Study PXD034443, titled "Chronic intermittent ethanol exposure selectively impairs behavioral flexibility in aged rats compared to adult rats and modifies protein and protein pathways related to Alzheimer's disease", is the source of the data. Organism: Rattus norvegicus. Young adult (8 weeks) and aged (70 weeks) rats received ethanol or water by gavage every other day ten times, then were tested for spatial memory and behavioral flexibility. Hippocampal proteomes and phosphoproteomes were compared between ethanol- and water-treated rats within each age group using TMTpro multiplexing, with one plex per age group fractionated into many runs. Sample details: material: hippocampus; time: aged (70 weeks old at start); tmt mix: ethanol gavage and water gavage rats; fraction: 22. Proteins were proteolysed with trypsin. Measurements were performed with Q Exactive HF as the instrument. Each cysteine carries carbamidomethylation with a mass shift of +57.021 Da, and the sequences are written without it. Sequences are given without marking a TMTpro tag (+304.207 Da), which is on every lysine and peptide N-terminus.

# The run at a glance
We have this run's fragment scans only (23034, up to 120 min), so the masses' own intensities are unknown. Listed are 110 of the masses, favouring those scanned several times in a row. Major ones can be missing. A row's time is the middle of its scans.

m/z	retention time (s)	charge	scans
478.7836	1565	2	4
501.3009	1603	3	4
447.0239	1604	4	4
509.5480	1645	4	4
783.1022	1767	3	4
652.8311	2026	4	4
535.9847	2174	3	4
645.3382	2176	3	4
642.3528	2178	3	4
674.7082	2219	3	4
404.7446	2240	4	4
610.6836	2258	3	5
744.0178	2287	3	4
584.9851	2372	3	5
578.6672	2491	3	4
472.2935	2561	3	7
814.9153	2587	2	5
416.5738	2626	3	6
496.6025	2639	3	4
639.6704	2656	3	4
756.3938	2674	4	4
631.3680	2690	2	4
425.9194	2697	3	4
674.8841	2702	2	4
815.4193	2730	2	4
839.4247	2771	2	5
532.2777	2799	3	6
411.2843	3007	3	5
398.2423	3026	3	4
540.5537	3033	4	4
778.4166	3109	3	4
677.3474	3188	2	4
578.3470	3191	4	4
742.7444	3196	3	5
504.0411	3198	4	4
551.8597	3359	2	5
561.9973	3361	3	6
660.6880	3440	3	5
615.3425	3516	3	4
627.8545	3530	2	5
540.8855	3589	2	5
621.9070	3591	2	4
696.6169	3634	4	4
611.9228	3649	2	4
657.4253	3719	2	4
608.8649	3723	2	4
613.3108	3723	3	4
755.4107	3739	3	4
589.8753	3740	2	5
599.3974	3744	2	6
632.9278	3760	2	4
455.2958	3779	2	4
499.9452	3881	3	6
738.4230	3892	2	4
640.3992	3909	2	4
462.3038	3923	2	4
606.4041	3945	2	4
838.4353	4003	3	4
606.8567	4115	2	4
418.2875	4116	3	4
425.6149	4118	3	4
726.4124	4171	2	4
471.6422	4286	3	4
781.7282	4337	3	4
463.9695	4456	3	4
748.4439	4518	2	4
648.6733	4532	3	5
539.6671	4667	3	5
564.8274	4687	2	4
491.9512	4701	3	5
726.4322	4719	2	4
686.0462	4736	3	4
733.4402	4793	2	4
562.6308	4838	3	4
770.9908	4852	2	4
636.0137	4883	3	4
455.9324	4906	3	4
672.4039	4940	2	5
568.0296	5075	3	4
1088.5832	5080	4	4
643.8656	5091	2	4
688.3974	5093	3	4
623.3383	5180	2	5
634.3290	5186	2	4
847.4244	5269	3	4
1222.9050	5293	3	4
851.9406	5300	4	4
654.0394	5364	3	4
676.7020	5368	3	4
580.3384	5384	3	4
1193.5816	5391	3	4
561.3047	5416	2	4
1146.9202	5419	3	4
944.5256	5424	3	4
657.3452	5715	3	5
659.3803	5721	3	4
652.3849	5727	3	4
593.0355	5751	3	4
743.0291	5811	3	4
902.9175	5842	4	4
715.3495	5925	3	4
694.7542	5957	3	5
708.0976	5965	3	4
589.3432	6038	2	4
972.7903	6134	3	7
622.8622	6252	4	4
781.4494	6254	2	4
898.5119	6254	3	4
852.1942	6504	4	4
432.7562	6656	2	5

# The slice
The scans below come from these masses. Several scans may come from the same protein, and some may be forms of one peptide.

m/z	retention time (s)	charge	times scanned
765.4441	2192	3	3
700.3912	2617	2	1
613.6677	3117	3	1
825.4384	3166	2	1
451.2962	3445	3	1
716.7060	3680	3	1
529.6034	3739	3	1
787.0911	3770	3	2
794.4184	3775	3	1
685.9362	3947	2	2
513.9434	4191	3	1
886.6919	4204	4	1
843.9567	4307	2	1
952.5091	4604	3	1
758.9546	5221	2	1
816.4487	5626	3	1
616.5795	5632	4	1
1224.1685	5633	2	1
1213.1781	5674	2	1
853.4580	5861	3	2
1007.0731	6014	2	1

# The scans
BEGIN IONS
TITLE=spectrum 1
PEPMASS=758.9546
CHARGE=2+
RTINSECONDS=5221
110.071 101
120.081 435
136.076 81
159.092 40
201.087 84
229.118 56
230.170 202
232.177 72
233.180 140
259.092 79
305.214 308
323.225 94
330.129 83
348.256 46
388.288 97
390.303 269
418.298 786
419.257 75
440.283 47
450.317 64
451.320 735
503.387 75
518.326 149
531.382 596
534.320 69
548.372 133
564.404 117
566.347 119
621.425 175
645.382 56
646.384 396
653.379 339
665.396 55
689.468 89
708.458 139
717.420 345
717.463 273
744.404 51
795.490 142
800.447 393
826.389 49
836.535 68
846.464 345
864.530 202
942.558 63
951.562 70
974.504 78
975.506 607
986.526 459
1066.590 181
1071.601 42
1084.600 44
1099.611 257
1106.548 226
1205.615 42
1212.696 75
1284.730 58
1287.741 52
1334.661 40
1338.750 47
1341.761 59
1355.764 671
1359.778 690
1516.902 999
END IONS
Best hit: LIWFSDK
Chance of being right: 99%
From: Probable E3 ubiquitin-protein ligase HERC4 (Herc4, Q5PQN1)
Assigned peaks: [(1516.902, "parent"), (418.298, "b1"), (451.320, "y1"), (531.382, "b2"), (986.526, "y5"), (120.081, "F immonium"), (800.447, "y4"), (653.379, "y3"), (305.214, "whole tag"), (717.463, "b3"), (390.303, "a1"), (1099.611, "y6"), (864.530, "b4"), (1066.590, "b6"), (566.347, "y2"), (689.468, "a3"), (503.387, "a2"), (951.562, "b5"), (836.535, "a4"), (159.092, "W immonium")]
Probably mixed in: NVQAEEMVEFSSGLK, charge 3, m/z 759.41; its peaks: b2 518.326, y2 564.404, y3 621.425, b3 646.384, y4 708.458, b4 717.420, y5 795.490, b5 846.464, y6 942.558, b6 975.506, y7 1071.601, b7 1106.548, b8 1205.615, b9 1334.661

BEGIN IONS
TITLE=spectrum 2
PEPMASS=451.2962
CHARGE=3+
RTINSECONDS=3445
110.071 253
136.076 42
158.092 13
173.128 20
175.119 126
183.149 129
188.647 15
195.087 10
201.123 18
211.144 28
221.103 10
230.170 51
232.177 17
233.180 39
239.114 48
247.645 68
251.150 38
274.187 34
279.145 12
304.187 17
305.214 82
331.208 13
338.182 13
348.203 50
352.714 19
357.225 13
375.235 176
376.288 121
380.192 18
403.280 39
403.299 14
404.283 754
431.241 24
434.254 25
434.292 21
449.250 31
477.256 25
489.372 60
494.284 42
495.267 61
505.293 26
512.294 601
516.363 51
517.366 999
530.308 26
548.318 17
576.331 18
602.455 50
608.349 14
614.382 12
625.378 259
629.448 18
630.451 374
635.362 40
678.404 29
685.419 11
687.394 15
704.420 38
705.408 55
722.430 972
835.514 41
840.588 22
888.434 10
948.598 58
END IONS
Best hit: VLIPLHTVR
Chance of being right: 99%
From: Serine/threonine-protein phosphatase 2A 56 kDa regulatory subunit (Ppp2r5e, A0ABK0LBC2)
Assigned peaks: [(517.366, "b2"), (722.430, "y6"), (404.283, "b1"), (512.294, "y4"), (630.451, "b3"), (625.378, "y5"), (110.071, "H immonium"), (375.235, "y3"), (183.149, "int IP-CO"), (175.119, "y1"), (376.288, "a1"), (305.214, "whole tag"), (247.645, "y4-H2O++"), (495.267, "y4-NH3"), (489.372, "a2"), (948.598, "y8"), (705.408, "y6-NH3"), (602.455, "a3"), (348.203, "int PLH"), (239.114, "int HT"), (494.284, "y4-H2O"), (835.514, "y7"), (251.150, "int LH"), (704.420, "y6-H2O"), (274.187, "y2"), (449.250, "int PLHT"), (211.144, "int IP"), (840.588, "b5"), (173.128, "int TV-CO"), (352.714, "y6-H2O++"), (201.123, "int TV"), (548.318, "int PLHTV"), (304.187, "y5-H2O++"), (608.349, "y5-NH3"), (357.225, "y3-H2O"), (338.182, "int HTV"), (158.092, "y1-NH3"), (221.103, "int HT-H2O")]

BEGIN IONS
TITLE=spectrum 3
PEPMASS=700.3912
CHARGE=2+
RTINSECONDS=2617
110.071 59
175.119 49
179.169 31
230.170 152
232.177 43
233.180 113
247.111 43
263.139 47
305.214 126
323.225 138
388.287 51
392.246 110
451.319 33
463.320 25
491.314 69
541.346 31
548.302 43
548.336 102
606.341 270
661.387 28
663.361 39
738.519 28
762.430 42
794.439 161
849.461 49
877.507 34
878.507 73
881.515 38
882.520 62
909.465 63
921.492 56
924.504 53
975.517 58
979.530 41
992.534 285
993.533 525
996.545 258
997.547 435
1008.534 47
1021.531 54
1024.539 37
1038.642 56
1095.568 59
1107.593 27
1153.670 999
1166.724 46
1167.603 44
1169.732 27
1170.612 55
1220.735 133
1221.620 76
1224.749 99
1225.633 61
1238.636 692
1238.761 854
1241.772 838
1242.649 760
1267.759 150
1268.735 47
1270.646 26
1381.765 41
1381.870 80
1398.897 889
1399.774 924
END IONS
Best hit: SVDKDPM
Chance of being right: 90%
From: Plasma membrane calcium-transporting ATPase 2 (Atp2b2, P11506)
Assigned peaks: [(1153.670, "b5"), (1399.774, "parent"), (606.341, "b3"), (794.439, "y4"), (305.214, "whole tag"), (392.246, "b1"), (491.314, "b2"), (909.465, "y5"), (1038.642, "b4"), (1008.534, "y6"), (247.111, "y2"), (463.320, "a2")]

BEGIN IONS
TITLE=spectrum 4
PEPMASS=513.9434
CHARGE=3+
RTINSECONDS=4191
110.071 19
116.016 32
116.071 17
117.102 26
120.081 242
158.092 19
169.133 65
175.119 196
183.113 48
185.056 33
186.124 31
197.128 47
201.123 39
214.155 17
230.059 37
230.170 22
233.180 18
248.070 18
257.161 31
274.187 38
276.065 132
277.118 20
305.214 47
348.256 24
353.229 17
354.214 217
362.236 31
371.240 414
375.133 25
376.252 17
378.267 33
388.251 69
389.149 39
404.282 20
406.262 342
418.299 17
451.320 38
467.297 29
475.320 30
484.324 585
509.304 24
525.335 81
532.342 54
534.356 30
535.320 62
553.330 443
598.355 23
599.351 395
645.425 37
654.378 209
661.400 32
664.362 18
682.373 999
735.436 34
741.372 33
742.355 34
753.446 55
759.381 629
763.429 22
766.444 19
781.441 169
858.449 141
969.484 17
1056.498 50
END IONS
Best hit: TFEVCDLPVR
Chance of being right: 99%
From: Coatomer subunit beta' (Copb2, O35142)
Assigned peaks: [(682.373, "b3"), (759.381, "y6"), (484.324, "y4"), (553.330, "b2"), (371.240, "y3"), (599.351, "y5"), (406.262, "b1"), (120.081, "F immonium"), (354.214, "y3-NH3"), (654.378, "a3"), (175.119, "y1"), (781.441, "b4"), (858.449, "y7"), (276.065, "int CD"), (525.335, "a2"), (169.133, "int PV-CO"), (535.320, "b2-H2O"), (753.446, "a4"), (1056.498, "b6"), (197.128, "int PV"), (305.214, "whole tag"), (389.149, "int EVC"), (274.187, "y2"), (742.355, "y6-NH3"), (378.267, "a1"), (741.372, "y6-H2O"), (186.124, "y3++"), (257.161, "y2-NH3"), (467.297, "y4-NH3"), (375.133, "int VCD"), (763.429, "b4-H2O"), (277.118, "int FE"), (158.092, "y1-NH3"), (248.070, "int CD-CO"), (664.362, "b3-H2O"), (969.484, "y8-H2O"), (353.229, "y3-H2O")]

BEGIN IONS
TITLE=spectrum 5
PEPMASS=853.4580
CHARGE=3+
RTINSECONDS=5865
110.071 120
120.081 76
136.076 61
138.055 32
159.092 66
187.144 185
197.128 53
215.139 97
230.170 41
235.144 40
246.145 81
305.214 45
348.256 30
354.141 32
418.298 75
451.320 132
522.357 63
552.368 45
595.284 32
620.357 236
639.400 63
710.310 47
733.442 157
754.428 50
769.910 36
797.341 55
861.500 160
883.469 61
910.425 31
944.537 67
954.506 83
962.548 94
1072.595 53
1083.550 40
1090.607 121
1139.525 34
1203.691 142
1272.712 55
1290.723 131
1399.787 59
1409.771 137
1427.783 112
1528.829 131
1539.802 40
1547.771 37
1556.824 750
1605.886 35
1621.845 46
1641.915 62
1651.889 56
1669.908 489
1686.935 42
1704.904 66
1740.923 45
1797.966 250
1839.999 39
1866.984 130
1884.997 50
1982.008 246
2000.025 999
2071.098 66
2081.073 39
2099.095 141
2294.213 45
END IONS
Best hit: LSDLQTQLSHEIQSDVLTIN
Chance of being right: 99%
From: DNA-directed RNA polymerase II subunit RPB3 (Polr2c, A0A8I6G683)
Assigned peaks: [(2000.025, "b15"), (1556.824, "b11"), (1669.908, "b12"), (1797.966, "b13"), (1982.008, "b15-H2O"), (620.357, "b3"), (187.144, "int LT-CO"), (861.500, "b5"), (733.442, "b4"), (1203.691, "b8"), (2099.095, "b16"), (1409.771, "b10-H2O"), (1290.723, "b9"), (1528.829, "a11"), (1866.984, "b14-H2O"), (1090.607, "b7"), (110.071, "H immonium"), (1427.783, "b10"), (215.139, "int LT"), (962.548, "b6"), (246.145, "y2"), (418.298, "b1"), (944.537, "b6-H2O"), (2071.098, "a16"), (1641.915, "a12"), (1399.787, "a10"), (1651.889, "b12-H2O"), (1272.712, "b9-H2O"), (197.128, "int LT-H2O"), (1072.595, "b7-H2O"), (1884.997, "b14"), (305.214, "whole tag"), (1539.802, "b11-NH3"), (2081.073, "b16-H2O"), (769.910, "b11-H2O++"), (354.141, "int SHE")]

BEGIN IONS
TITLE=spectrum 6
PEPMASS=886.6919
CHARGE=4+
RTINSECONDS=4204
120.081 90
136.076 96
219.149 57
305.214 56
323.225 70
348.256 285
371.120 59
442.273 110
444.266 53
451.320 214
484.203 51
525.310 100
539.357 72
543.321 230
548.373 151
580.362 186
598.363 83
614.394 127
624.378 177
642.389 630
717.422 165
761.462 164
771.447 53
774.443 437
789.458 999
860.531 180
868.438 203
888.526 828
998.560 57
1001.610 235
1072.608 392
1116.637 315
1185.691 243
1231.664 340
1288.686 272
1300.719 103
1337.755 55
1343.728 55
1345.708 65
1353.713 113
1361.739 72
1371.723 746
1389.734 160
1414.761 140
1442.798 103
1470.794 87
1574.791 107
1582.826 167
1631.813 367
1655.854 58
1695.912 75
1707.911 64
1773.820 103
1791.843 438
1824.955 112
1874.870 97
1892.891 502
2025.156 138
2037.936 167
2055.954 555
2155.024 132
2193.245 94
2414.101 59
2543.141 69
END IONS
Best hit: HTVFVLDDGTVYTCGCNDLGQLGHEK
Chance of being right: 99%
From: Probable E3 ubiquitin-protein ligase HERC4 (Herc4, Q5PQN1)
Assigned peaks: [(789.458, "b4"), (888.526, "b5"), (1371.723, "b10-H2O"), (642.389, "b3"), (2055.954, "y15"), (1892.891, "y14"), (1791.843, "y13"), (774.443, "y4"), (1072.608, "y7"), (1631.813, "y12"), (1231.664, "b8"), (1116.637, "b7"), (1288.686, "b9"), (1185.691, "y8"), (1001.610, "b6"), (543.321, "b2"), (451.320, "y1"), (580.362, "y2"), (860.531, "a5"), (624.378, "b3-H2O"), (2037.936, "y15-H2O"), (717.422, "y3"), (761.462, "a4"), (1389.734, "b10"), (1414.761, "y10"), (2155.024, "y16"), (614.394, "a3"), (442.273, "b1"), (1574.791, "y11"), (1300.719, "y9"), (1773.820, "y13-H2O"), (525.310, "b2-H2O"), (1874.870, "y14-H2O"), (136.076, "Y immonium"), (120.081, "F immonium"), (1470.794, "b11-H2O"), (1361.739, "a10"), (2543.141, "y20"), (998.560, "y6-NH3"), (305.214, "whole tag"), (444.266, "y5++"), (771.447, "b4-H2O")]

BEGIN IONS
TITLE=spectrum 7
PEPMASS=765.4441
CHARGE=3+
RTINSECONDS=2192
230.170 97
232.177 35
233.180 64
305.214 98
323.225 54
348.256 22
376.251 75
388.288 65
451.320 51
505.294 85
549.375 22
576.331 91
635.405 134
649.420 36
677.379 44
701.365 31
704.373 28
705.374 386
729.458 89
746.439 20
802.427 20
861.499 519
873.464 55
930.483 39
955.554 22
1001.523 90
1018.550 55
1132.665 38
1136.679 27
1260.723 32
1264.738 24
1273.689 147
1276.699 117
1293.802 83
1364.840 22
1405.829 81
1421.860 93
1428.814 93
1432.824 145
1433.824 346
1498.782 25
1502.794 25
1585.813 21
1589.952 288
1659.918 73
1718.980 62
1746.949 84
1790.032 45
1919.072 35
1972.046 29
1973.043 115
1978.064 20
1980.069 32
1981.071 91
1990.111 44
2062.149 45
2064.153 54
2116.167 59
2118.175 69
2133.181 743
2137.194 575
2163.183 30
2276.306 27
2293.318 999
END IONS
Best hit: AEAEPAGAKPESPK
Chance of being right: 99%
From: Cullin-9 (Cul9, A0A0G2K652)
Assigned peaks: [(861.499, "y5"), (705.374, "b4"), (1433.824, "b9"), (1589.952, "y10"), (635.405, "y3"), (305.214, "whole tag"), (1421.860, "y8"), (576.331, "b3"), (1001.523, "b8"), (729.458, "int PAGAK"), (505.294, "b2"), (1746.949, "b12"), (1293.802, "y6"), (1405.829, "a9"), (376.251, "b1"), (1659.918, "b11"), (1718.980, "y11"), (873.464, "b6"), (451.320, "y1"), (1790.032, "y12"), (677.379, "a4"), (930.483, "b7"), (1919.072, "y13"), (1364.840, "y7"), (348.256, "a1"), (746.439, "y4-H2O"), (802.427, "b5")]

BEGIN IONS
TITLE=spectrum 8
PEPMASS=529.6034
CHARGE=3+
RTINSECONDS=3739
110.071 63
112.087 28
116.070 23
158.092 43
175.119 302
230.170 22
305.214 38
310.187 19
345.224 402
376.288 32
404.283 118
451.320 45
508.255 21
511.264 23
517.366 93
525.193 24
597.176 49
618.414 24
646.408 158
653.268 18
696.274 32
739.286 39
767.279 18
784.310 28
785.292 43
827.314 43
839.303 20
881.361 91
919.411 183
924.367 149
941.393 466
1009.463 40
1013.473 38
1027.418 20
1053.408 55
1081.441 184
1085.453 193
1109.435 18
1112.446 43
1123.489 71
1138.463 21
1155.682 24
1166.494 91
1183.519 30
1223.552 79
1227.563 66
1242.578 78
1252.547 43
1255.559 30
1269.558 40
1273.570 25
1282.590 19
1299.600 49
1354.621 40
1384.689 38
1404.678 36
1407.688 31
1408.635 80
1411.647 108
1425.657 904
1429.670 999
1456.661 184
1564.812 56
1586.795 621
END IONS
Best hit: VIEPMACDGLR with a sodium ion in place of a proton (+21.982 Da) (unlocalised)
Chance of being right: 90%
From: Plasma membrane calcium-transporting ATPase 2 (Atp2b2, P11506)
Assigned peaks: [(1586.795, "parent"), (345.224, "y3"), (175.119, "y1"), (919.411, "y8"), (404.283, "b1"), (517.366, "b2"), (1166.494, "y10-NH3"), (1242.578, "b8"), (1053.408, "y9-NH3"), (1299.600, "b9"), (158.092, "y1-NH3"), (305.214, "whole tag"), (376.288, "a1"), (1183.519, "y10"), (112.087, "R-NH3 immonium")]

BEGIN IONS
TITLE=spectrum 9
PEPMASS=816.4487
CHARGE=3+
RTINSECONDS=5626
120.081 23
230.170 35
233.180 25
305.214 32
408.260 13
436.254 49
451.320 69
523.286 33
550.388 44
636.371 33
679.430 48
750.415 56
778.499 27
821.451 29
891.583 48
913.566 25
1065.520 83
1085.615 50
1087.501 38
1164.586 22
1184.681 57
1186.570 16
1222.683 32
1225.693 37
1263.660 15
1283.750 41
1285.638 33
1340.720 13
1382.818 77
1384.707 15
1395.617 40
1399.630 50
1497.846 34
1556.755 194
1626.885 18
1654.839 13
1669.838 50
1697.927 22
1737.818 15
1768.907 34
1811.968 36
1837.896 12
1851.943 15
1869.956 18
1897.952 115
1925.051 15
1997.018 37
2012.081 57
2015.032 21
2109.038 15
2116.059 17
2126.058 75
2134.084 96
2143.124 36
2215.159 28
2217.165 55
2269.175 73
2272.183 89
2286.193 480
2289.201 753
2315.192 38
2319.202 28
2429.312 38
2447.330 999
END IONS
Best hit: MSINAEDVVVGDLVEVK + a sodium ion in place of a proton (+21.982 Da) (site open)
Chance of being right: 90%
From: Sodium/potassium-transporting ATPase subunit alpha-1 (Atp1a1, P06685)
Assigned peaks: [(2447.330, "parent"), (1556.755, "b12"), (1897.952, "b15"), (1065.520, "b7"), (1382.818, "y10"), (451.320, "y1"), (2012.081, "y16"), (1184.681, "y8"), (750.415, "b4"), (1669.838, "b13"), (1085.615, "y7"), (436.254, "b1"), (891.583, "y5"), (679.430, "y3"), (550.388, "y2"), (1283.750, "y9"), (1997.018, "b16"), (1811.968, "y14"), (1497.846, "y11"), (1768.907, "b14"), (636.371, "b3"), (523.286, "b2"), (305.214, "whole tag"), (821.451, "b5"), (778.499, "y4"), (1697.927, "y13"), (1164.586, "b8"), (1869.956, "a15"), (1626.885, "y12"), (1925.051, "y15"), (1263.660, "b9"), (408.260, "a1")]

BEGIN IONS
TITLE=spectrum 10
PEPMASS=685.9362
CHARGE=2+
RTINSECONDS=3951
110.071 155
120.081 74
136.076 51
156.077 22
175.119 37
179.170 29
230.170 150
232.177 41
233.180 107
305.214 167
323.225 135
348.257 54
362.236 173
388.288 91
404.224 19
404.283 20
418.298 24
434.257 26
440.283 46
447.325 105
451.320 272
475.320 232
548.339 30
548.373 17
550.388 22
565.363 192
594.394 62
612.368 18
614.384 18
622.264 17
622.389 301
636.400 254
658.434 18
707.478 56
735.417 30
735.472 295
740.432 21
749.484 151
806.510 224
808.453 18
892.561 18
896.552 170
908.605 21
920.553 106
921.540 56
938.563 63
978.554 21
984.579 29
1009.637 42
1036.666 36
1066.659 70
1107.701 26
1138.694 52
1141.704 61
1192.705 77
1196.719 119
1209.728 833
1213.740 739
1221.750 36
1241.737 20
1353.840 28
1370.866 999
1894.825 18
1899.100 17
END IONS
Best hit: GIFLANK
Chance of being right: 99%
From: VPS10 domain-containing receptor SorCS3 (Sorcs3, D4A2I9)
Assigned peaks: [(1370.866, "parent"), (622.389, "b3"), (735.472, "b4"), (451.320, "y1"), (636.400, "y3"), (475.320, "b2"), (806.510, "b5"), (565.363, "y2"), (362.236, "b1"), (896.552, "y5"), (305.214, "whole tag"), (749.484, "y4"), (920.553, "b6"), (447.325, "a2"), (120.081, "F immonium"), (594.394, "a3"), (707.478, "a4"), (1009.637, "y6"), (548.339, "y2-NH3"), (892.561, "a6")]

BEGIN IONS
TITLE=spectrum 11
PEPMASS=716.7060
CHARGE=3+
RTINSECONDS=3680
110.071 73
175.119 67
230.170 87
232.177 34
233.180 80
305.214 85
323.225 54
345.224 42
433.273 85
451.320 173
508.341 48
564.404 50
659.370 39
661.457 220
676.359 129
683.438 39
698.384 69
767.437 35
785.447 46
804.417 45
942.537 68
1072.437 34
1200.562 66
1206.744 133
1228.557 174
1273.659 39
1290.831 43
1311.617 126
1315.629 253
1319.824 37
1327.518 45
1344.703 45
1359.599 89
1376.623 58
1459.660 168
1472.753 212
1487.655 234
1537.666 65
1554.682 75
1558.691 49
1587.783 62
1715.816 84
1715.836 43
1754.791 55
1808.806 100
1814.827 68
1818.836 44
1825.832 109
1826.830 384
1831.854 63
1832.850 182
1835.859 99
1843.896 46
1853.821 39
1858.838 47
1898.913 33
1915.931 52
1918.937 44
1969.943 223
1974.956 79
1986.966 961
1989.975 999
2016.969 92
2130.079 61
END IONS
Best hit: QQDGAAAMEMQPLK and a sodium ion in place of a proton (+21.982 Da), position not fixed by the fragments
Chance of being right: 90%
From: Plasma membrane calcium-transporting ATPase 2 (Atp2b2, P11506)
Assigned peaks: [(1487.655, "b11"), (661.457, "y3"), (1472.753, "y11"), (1228.557, "b9"), (451.320, "y1"), (1459.660, "a11"), (676.359, "b3"), (1359.599, "b10"), (305.214, "whole tag"), (433.273, "b1"), (1200.562, "a9"), (1587.783, "y12"), (564.404, "y2"), (804.417, "b5"), (1344.703, "y9"), (1715.836, "y13"), (1273.659, "y8")]

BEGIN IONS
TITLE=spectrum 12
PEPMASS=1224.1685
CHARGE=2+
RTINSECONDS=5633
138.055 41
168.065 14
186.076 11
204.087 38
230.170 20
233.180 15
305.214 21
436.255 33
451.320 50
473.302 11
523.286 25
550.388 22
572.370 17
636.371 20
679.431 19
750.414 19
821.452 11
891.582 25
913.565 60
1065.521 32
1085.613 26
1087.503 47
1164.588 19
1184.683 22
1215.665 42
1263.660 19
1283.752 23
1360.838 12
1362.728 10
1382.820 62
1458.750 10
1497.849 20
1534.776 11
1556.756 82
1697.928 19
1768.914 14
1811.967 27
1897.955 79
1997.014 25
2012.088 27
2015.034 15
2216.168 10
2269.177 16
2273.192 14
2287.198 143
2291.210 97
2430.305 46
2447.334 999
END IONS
Same neutral mass as scan 9, at another charge and at about the same time. Recurring here: that scan's y7, y8, y9, y10, y11, y13, y14 and y16.
Best hit: MSINAEDVVVGDLVEVK with a sodium ion in place of a proton (+21.982 Da) (unlocalised)
Chance of being right: 90%
From: Sodium/potassium-transporting ATPase subunit alpha-1 (Atp1a1, P06685)
Assigned peaks: [(2447.334, "parent"), (1556.756, "b12"), (1897.955, "b15"), (1382.820, "y10"), (451.320, "y1"), (1215.665, "parent-NH3++"), (436.255, "b1"), (1065.521, "b7"), (1811.967, "y14"), (2012.088, "y16"), (1085.613, "y7"), (523.286, "b2"), (891.582, "y5"), (1997.014, "b16"), (1283.752, "y9"), (550.388, "y2"), (1184.683, "y8"), (305.214, "whole tag"), (1497.849, "y11"), (636.371, "b3"), (750.414, "b4"), (1164.588, "b8"), (1263.660, "b9"), (1697.928, "y13"), (679.431, "y3"), (1768.914, "b14"), (821.452, "b5"), (1362.728, "b10")]

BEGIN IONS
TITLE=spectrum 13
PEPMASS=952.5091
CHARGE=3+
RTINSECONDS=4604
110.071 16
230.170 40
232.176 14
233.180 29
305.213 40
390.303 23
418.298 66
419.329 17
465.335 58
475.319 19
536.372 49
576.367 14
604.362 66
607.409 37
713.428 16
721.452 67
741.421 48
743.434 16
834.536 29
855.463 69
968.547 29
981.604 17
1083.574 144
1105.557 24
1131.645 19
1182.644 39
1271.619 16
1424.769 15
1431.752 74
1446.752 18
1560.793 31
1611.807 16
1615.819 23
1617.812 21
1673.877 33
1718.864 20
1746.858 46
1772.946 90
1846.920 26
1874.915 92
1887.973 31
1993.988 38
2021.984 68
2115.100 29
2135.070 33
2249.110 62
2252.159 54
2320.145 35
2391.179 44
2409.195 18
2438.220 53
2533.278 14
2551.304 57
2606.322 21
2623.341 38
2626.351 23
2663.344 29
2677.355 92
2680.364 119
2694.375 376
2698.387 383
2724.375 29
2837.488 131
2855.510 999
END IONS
Best hit: LGEHNIYEIEGAEQFIDAAK
Chance of being right: 90%
From: Trypsin V-B (P32822)
Assigned peaks: [(2855.510, "parent"), (855.463, "b5"), (418.298, "b1"), (604.362, "b3"), (2252.159, "y17"), (2438.220, "y19"), (741.421, "b4"), (305.213, "whole tag"), (968.547, "b6"), (2115.100, "y16"), (390.303, "a1"), (475.319, "b2"), (713.428, "a4"), (110.071, "H immonium"), (576.367, "a3")]

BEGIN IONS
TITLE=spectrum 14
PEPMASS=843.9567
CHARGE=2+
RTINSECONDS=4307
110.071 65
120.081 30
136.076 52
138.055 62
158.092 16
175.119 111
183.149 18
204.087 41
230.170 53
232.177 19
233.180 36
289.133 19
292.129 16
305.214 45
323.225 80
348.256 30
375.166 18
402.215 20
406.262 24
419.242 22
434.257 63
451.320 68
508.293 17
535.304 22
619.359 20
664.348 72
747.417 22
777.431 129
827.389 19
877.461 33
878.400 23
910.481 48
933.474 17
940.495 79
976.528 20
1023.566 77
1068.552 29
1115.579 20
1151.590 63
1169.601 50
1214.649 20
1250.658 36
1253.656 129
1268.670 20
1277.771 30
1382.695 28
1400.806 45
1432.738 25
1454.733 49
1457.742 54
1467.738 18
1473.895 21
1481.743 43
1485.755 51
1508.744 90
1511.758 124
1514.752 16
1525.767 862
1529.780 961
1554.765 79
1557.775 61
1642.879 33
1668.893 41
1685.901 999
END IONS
Best hit: ETEIYQTVLMR
Chance of being right: 99%
From: Bone morphogenetic protein receptor type-1A (Bmpr1a, Q78EA7)
Assigned peaks: [(777.431, "b4"), (1253.656, "y10"), (175.119, "y1"), (940.495, "b5"), (1023.566, "y8"), (664.348, "b3"), (1151.590, "b7-H2O"), (434.257, "b1"), (136.076, "Y immonium"), (1169.601, "b7"), (910.481, "y7"), (305.214, "whole tag"), (1250.658, "b8-H2O"), (1068.552, "b6"), (406.262, "a1"), (419.242, "y3"), (535.304, "b2"), (747.417, "y6"), (402.215, "y3-NH3"), (1268.670, "b8"), (619.359, "y5"), (289.133, "y2-NH3"), (158.092, "y1-NH3")]

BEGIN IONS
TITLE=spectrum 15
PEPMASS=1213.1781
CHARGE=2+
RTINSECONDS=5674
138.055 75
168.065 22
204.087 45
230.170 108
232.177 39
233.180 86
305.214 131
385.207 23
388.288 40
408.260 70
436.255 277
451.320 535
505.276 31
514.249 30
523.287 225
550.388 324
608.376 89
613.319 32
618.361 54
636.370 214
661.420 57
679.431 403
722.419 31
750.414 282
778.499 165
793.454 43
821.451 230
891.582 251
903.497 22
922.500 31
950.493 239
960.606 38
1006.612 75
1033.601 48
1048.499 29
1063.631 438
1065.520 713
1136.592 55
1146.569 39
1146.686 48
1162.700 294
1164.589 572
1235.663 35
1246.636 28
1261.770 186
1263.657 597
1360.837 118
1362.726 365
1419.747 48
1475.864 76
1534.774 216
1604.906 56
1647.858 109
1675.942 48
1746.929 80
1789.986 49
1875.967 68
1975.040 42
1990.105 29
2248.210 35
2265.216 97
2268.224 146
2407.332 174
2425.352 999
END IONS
Relative to scan 12, this peptide measures about 21.98 Da lighter. The peaks in common include that scan's b7, b8, b9, b10, y1, y2, y3 and y5. Shifted by that mass: scan 12's b12 to 1534.774, b14 to 1746.929, b15 to 1875.967, b16 to 1975.040, y7 to 1063.631.
Best hit: MSINAEDVVVGDLVEVK
Chance of being right: 99%
From: Sodium/potassium-transporting ATPase subunit alpha-1 (Atp1a1, P06685)
Assigned peaks: [(2425.352, "parent"), (1065.520, "b7"), (1263.657, "b9"), (1164.589, "b8"), (451.320, "y1"), (1063.631, "y7"), (679.431, "y3"), (1362.726, "b10"), (550.388, "y2"), (1162.700, "y8"), (750.414, "b4"), (436.255, "b1"), (891.582, "y5"), (950.493, "b6"), (821.451, "b5"), (523.287, "b2"), (1534.774, "b12"), (636.370, "b3"), (1261.770, "y9"), (778.499, "y4"), (305.214, "whole tag"), (1360.837, "y10"), (1647.858, "b13"), (608.376, "a3"), (1746.929, "b14"), (1475.864, "y11"), (1006.612, "y6"), (408.260, "a1"), (1875.967, "b15"), (661.420, "y3-H2O"), (1604.906, "y12"), (1136.592, "a8"), (618.361, "b3-H2O"), (1789.986, "y14"), (1675.942, "y13"), (1419.747, "b11"), (793.454, "a5"), (1975.040, "b16"), (1146.569, "b8-H2O"), (1235.663, "a9"), (505.276, "b2-H2O"), (922.500, "a6"), (722.419, "a4"), (1048.499, "b7-NH3"), (1990.105, "y16"), (1246.636, "b9-NH3"), (385.207, "int VGDL")]

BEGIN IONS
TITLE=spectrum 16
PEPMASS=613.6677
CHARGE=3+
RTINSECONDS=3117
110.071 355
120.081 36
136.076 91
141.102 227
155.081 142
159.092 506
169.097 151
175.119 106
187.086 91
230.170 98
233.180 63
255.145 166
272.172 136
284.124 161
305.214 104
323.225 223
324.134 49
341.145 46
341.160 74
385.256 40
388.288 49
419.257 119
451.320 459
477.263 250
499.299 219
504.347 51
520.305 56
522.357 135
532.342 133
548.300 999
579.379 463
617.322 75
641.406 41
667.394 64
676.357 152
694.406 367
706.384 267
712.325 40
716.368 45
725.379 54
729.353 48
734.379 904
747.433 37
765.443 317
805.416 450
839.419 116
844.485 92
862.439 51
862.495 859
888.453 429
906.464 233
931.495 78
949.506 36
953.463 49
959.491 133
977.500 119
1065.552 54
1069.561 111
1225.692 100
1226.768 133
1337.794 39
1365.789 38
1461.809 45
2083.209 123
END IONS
Best hit: GDAWATAPADGAK
Chance of being right: 99%
From: VPS10 domain-containing receptor SorCS3 (Sorcs3, D4A2I9)
Assigned peaks: [(548.300, "b3"), (734.379, "b4"), (862.495, "y6"), (159.092, "W immonium"), (579.379, "y3"), (451.320, "y1"), (805.416, "b5"), (888.453, "b6-H2O"), (694.406, "y4"), (765.443, "y5"), (706.384, "a4"), (477.263, "b2"), (906.464, "b6"), (141.102, "int AP-CO"), (284.124, "int PAD"), (169.097, "int AP"), (522.357, "y2"), (959.491, "b7-H2O"), (977.500, "b7"), (305.214, "whole tag"), (844.485, "y6-H2O"), (520.305, "a3"), (504.347, "y2-H2O"), (341.145, "int PADG"), (716.368, "b4-H2O"), (747.433, "y5-H2O"), (949.506, "a7")]

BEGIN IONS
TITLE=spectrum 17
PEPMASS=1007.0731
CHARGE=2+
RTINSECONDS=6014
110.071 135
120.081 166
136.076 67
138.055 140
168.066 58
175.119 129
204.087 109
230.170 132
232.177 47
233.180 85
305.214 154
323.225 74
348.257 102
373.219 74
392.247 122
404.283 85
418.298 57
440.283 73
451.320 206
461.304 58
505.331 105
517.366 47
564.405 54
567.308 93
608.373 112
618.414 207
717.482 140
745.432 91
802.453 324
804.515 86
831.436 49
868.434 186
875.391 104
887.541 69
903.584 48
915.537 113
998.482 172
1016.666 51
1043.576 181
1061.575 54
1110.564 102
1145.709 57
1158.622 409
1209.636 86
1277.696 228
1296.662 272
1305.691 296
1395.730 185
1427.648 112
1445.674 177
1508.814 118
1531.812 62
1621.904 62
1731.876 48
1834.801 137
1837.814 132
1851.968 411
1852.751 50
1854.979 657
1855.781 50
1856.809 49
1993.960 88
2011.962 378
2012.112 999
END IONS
Best hit: SLLVSVLEYQTAVMR
Chance of being right: 99%
From: Coatomer subunit beta' (Copb2, O35142)
Assigned peaks: [(802.453, "y14-H2O++"), (1296.662, "y11"), (618.414, "b3"), (868.434, "y7"), (1395.730, "y12"), (305.214, "whole tag"), (717.482, "b4"), (175.119, "y1"), (392.247, "b1"), (1508.814, "y13"), (505.331, "b2"), (1110.564, "y9"), (804.515, "b5"), (1209.636, "y10"), (136.076, "Y immonium"), (1621.904, "y14"), (1145.709, "b8"), (1016.666, "b7"), (903.584, "b6")]

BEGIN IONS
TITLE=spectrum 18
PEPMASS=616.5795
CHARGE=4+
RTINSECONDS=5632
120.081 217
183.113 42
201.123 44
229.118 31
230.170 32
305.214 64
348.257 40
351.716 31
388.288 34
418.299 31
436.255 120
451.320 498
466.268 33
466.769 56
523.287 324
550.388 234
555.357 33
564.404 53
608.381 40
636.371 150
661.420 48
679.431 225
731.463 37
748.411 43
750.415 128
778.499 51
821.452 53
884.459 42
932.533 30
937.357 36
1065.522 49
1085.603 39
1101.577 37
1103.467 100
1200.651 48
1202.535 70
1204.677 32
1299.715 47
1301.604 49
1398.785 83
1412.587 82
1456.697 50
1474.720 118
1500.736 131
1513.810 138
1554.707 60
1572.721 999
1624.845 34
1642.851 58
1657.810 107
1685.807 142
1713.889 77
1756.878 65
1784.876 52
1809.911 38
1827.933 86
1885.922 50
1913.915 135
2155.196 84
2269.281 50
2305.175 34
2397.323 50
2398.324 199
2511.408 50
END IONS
Relative to scan 15, this peptide measures about 37.95 Da heavier. Shared peaks include that scan's b3, b4, b5, b7, y1, y2, y3 and y4. Shifted by that mass: that scan's b12 to 1572.721, b13 to 1685.807, b14 to 1784.876, b15 to 1913.915, y7 to 1101.577.
Best hit: MSINAEDVVVGDLVEVK and a calcium ion in place of two protons (+37.947 Da), position not fixed by the fragments
Chance of being right: 90%
From: Sodium/potassium-transporting ATPase subunit alpha-1 (Atp1a1, P06685)
Assigned peaks: [(1572.721, "b12"), (451.320, "y1"), (523.287, "b2"), (550.388, "y2"), (679.431, "y3"), (636.371, "b3"), (1685.807, "b13"), (1513.810, "y11"), (1913.915, "b15"), (750.415, "b4"), (436.255, "b1"), (1657.810, "a13"), (1827.933, "y14"), (1398.785, "y10"), (1713.889, "y13"), (1756.878, "a14"), (305.214, "whole tag"), (1554.707, "b12-H2O"), (1642.851, "y12"), (821.452, "b5"), (1784.876, "b14"), (778.499, "y4"), (1885.922, "a15"), (1065.522, "b7"), (1200.651, "y8"), (661.420, "y3-H2O"), (1299.715, "y9"), (201.123, "int SI"), (748.411, "y11-H2O++"), (183.113, "int SI-H2O"), (608.381, "a3"), (1809.911, "y14-H2O"), (1101.577, "y7"), (1624.845, "y12-H2O"), (229.118, "int VE")]

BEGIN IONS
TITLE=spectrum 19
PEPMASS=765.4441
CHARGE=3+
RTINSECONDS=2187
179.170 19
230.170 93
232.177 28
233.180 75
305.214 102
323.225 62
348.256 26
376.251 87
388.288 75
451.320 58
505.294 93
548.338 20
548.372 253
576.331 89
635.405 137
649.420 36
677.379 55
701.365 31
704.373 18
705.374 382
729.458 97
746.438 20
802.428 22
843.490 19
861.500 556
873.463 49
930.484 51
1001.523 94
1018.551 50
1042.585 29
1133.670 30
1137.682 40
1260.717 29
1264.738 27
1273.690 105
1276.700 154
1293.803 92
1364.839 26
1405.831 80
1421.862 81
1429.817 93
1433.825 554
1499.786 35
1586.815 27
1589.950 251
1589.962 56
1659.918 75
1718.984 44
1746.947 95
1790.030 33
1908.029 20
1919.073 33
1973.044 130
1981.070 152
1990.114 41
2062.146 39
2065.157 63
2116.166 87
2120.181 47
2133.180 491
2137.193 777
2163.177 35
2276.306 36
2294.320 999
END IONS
The same precursor as scan 7 and at about the same time. The peaks in common include scan 7's y5, y6, y7, y8, y10, y11, y12 and y13.
Best hit: AEAEPAGAKPESPK
Chance of being right: 99%
From: Cullin-9 (Cul9, A0A0G2K652)
Assigned peaks: [(2294.320, "parent"), (861.500, "y5"), (1433.825, "b9"), (705.374, "b4"), (548.372, "y2"), (1589.950, "y10"), (635.405, "y3"), (305.214, "whole tag"), (729.458, "int PAGAK"), (1746.947, "b12"), (1001.523, "b8"), (505.294, "b2"), (1293.803, "y6"), (576.331, "b3"), (376.251, "b1"), (1421.862, "y8"), (1405.831, "a9"), (1659.918, "b11"), (451.320, "y1"), (677.379, "a4"), (930.484, "b7"), (873.463, "b6"), (1718.984, "y11"), (1919.073, "y13"), (1790.030, "y12"), (1364.839, "y7"), (348.256, "a1"), (802.428, "b5"), (746.438, "y4-H2O"), (548.338, "a3"), (843.490, "y5-H2O")]

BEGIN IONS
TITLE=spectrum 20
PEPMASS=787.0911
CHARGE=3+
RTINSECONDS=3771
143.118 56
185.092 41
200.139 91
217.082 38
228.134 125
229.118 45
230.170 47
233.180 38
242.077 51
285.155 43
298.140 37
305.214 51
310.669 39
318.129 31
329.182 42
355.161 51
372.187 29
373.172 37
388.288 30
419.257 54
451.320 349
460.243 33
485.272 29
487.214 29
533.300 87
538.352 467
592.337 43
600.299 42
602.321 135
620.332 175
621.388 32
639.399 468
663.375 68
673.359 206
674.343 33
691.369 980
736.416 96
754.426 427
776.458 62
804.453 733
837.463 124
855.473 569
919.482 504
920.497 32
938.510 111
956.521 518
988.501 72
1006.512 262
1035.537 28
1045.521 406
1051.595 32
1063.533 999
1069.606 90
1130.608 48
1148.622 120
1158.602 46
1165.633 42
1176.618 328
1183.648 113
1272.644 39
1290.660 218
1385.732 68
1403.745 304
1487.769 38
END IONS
Best hit: NNSAIDSGINLTTDTSK
Chance of being right: 99%
From: Plasma membrane calcium-transporting ATPase 2 (Atp2b2, P11506)
Assigned peaks: [(1063.533, "b8"), (691.369, "b4"), (804.453, "b5"), (855.473, "y5"), (956.521, "y6"), (919.482, "b6"), (639.399, "y3"), (538.352, "y2"), (754.426, "y4"), (1045.521, "b8-H2O"), (451.320, "y1"), (1176.618, "b9"), (1403.745, "b11"), (1006.512, "b7"), (1290.660, "b10"), (673.359, "b4-H2O"), (620.332, "b3"), (602.321, "b3-H2O"), (228.134, "int IN"), (837.463, "y5-H2O"), (1148.622, "a9"), (1183.648, "y8"), (938.510, "y6-H2O"), (736.416, "y4-H2O"), (200.139, "int IN-CO"), (1069.606, "y7"), (533.300, "b2"), (988.501, "b7-H2O"), (1385.732, "b11-H2O"), (663.375, "a4"), (776.458, "a5"), (419.257, "b1"), (305.214, "whole tag"), (1158.602, "b9-H2O"), (229.118, "int ID"), (285.155, "int GIN"), (1165.633, "y8-H2O"), (329.182, "int NLT"), (1272.644, "b10-H2O"), (1487.769, "b12-NH3"), (217.082, "int TD"), (373.172, "int IDSG"), (674.343, "b4-NH3"), (1051.595, "y7-H2O"), (621.388, "y3-H2O"), (318.129, "int TTD"), (372.187, "int SGIN"), (1035.537, "a8")]

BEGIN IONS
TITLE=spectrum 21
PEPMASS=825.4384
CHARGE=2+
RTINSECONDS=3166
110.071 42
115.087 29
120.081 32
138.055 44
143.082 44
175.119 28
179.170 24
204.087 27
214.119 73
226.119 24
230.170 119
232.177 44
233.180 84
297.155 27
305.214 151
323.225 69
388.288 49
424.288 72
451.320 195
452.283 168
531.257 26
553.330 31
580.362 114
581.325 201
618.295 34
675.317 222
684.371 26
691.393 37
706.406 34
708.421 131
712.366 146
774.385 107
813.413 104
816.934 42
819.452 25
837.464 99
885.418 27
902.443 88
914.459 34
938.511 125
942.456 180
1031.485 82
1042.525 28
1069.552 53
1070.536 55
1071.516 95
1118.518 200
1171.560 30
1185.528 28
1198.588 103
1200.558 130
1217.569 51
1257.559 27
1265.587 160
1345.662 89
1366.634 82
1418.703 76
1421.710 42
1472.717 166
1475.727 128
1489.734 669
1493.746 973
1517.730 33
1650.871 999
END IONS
Best hit: FEMTEQEK
Chance of being right: 99%
From: Sarcolemmal membrane-associated protein (Slmap, A0A8I5ZPF2)
Assigned peaks: [(581.325, "b2"), (451.320, "y1"), (942.456, "b5"), (452.283, "b1"), (305.214, "whole tag"), (712.366, "b3"), (708.421, "y3"), (938.511, "y5"), (580.362, "y2"), (813.413, "b4"), (1198.588, "y7"), (837.464, "y4"), (424.288, "a1"), (1069.552, "y6"), (691.393, "y3-NH3"), (914.459, "a5"), (120.081, "F immonium"), (553.330, "a2"), (684.371, "a3"), (819.452, "y4-H2O")]

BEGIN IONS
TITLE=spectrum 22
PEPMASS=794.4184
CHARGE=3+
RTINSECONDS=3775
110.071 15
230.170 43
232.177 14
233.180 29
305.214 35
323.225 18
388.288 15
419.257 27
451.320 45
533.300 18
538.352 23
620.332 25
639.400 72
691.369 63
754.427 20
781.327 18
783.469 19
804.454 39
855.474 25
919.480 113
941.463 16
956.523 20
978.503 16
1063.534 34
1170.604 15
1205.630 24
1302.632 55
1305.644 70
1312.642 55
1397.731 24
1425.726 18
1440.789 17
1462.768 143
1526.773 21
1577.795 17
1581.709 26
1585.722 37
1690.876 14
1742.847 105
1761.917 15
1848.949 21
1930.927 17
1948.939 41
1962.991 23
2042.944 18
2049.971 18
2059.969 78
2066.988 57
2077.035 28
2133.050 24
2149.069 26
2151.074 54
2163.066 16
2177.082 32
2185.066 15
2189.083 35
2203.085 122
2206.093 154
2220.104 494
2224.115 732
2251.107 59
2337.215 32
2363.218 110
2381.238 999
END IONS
Best hit: no peptide assigned

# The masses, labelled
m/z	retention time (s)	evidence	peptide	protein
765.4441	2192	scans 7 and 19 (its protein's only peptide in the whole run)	AEAEPAGAKPESPK	Cul9 (rests on one peptide)
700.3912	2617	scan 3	SVDKDPM	Atp2b2
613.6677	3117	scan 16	GDAWATAPADGAK	Sorcs3
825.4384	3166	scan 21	FEMTEQEK	Slmap
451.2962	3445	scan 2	VLIPLHTVR	Ppp2r5e
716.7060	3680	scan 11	QQDGAAAMEMQPLK plus a sodium ion in place of a proton (+21.982 Da), site not determined	Atp2b2
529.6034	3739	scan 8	VIEPMACDGLR and a sodium ion in place of a proton (+21.982 Da), position not fixed by the fragments	Atp2b2
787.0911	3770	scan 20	NNSAIDSGINLTTDTSK	Atp2b2
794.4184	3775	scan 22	no label	-
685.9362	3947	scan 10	GIFLANK	Sorcs3
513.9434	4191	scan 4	TFEVCDLPVR	Copb2
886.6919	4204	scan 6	HTVFVLDDGTVYTCGCNDLGQLGHEK	Herc4
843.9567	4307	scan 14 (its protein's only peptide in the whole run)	ETEIYQTVLMR	Bmpr1a (rests on one peptide)
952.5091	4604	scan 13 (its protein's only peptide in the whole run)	LGEHNIYEIEGAEQFIDAAK	Trypsin V-B (P32822) (rests on one peptide)
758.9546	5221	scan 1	LIWFSDK	Herc4
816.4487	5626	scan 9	MSINAEDVVVGDLVEVK with a sodium ion in place of a proton (+21.982 Da) (unlocalised)	Atp1a1
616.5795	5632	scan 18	MSINAEDVVVGDLVEVK, carrying a calcium ion in place of two protons (+37.947 Da) at an undetermined site	Atp1a1
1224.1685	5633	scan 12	MSINAEDVVVGDLVEVK plus a sodium ion in place of a proton (+21.982 Da), site not determined	Atp1a1
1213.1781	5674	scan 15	MSINAEDVVVGDLVEVK	Atp1a1
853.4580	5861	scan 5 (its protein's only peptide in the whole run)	LSDLQTQLSHEIQSDVLTIN	Polr2c (rests on one peptide)
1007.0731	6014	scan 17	SLLVSVLEYQTAVMR	Copb2

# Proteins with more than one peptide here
- Scans 1 and 6: 2 peptides of Probable E3 ubiquitin-protein ligase HERC4 (Herc4, Q5PQN1). These scans cover residues 45-70 and 781-787 of its 1057 residues.
- Scans 3, 8, 11 and 20: 4 peptides of Plasma membrane calcium-transporting ATPase 2 (Atp2b2, P11506). These scans cover residues 251-257, 350-363, 660-670 and 1209-1225 of its 1243 residues.
- Scans 4 and 17: 2 peptides of Coatomer subunit beta' (Copb2, O35142). These scans cover residues 52-61 and 586-600 of its 905 residues.
- Scans 10 and 16: 2 peptides of VPS10 domain-containing receptor SorCS3 (Sorcs3, D4A2I9). These scans cover residues 140-152 and 497-503 of its 1219 residues.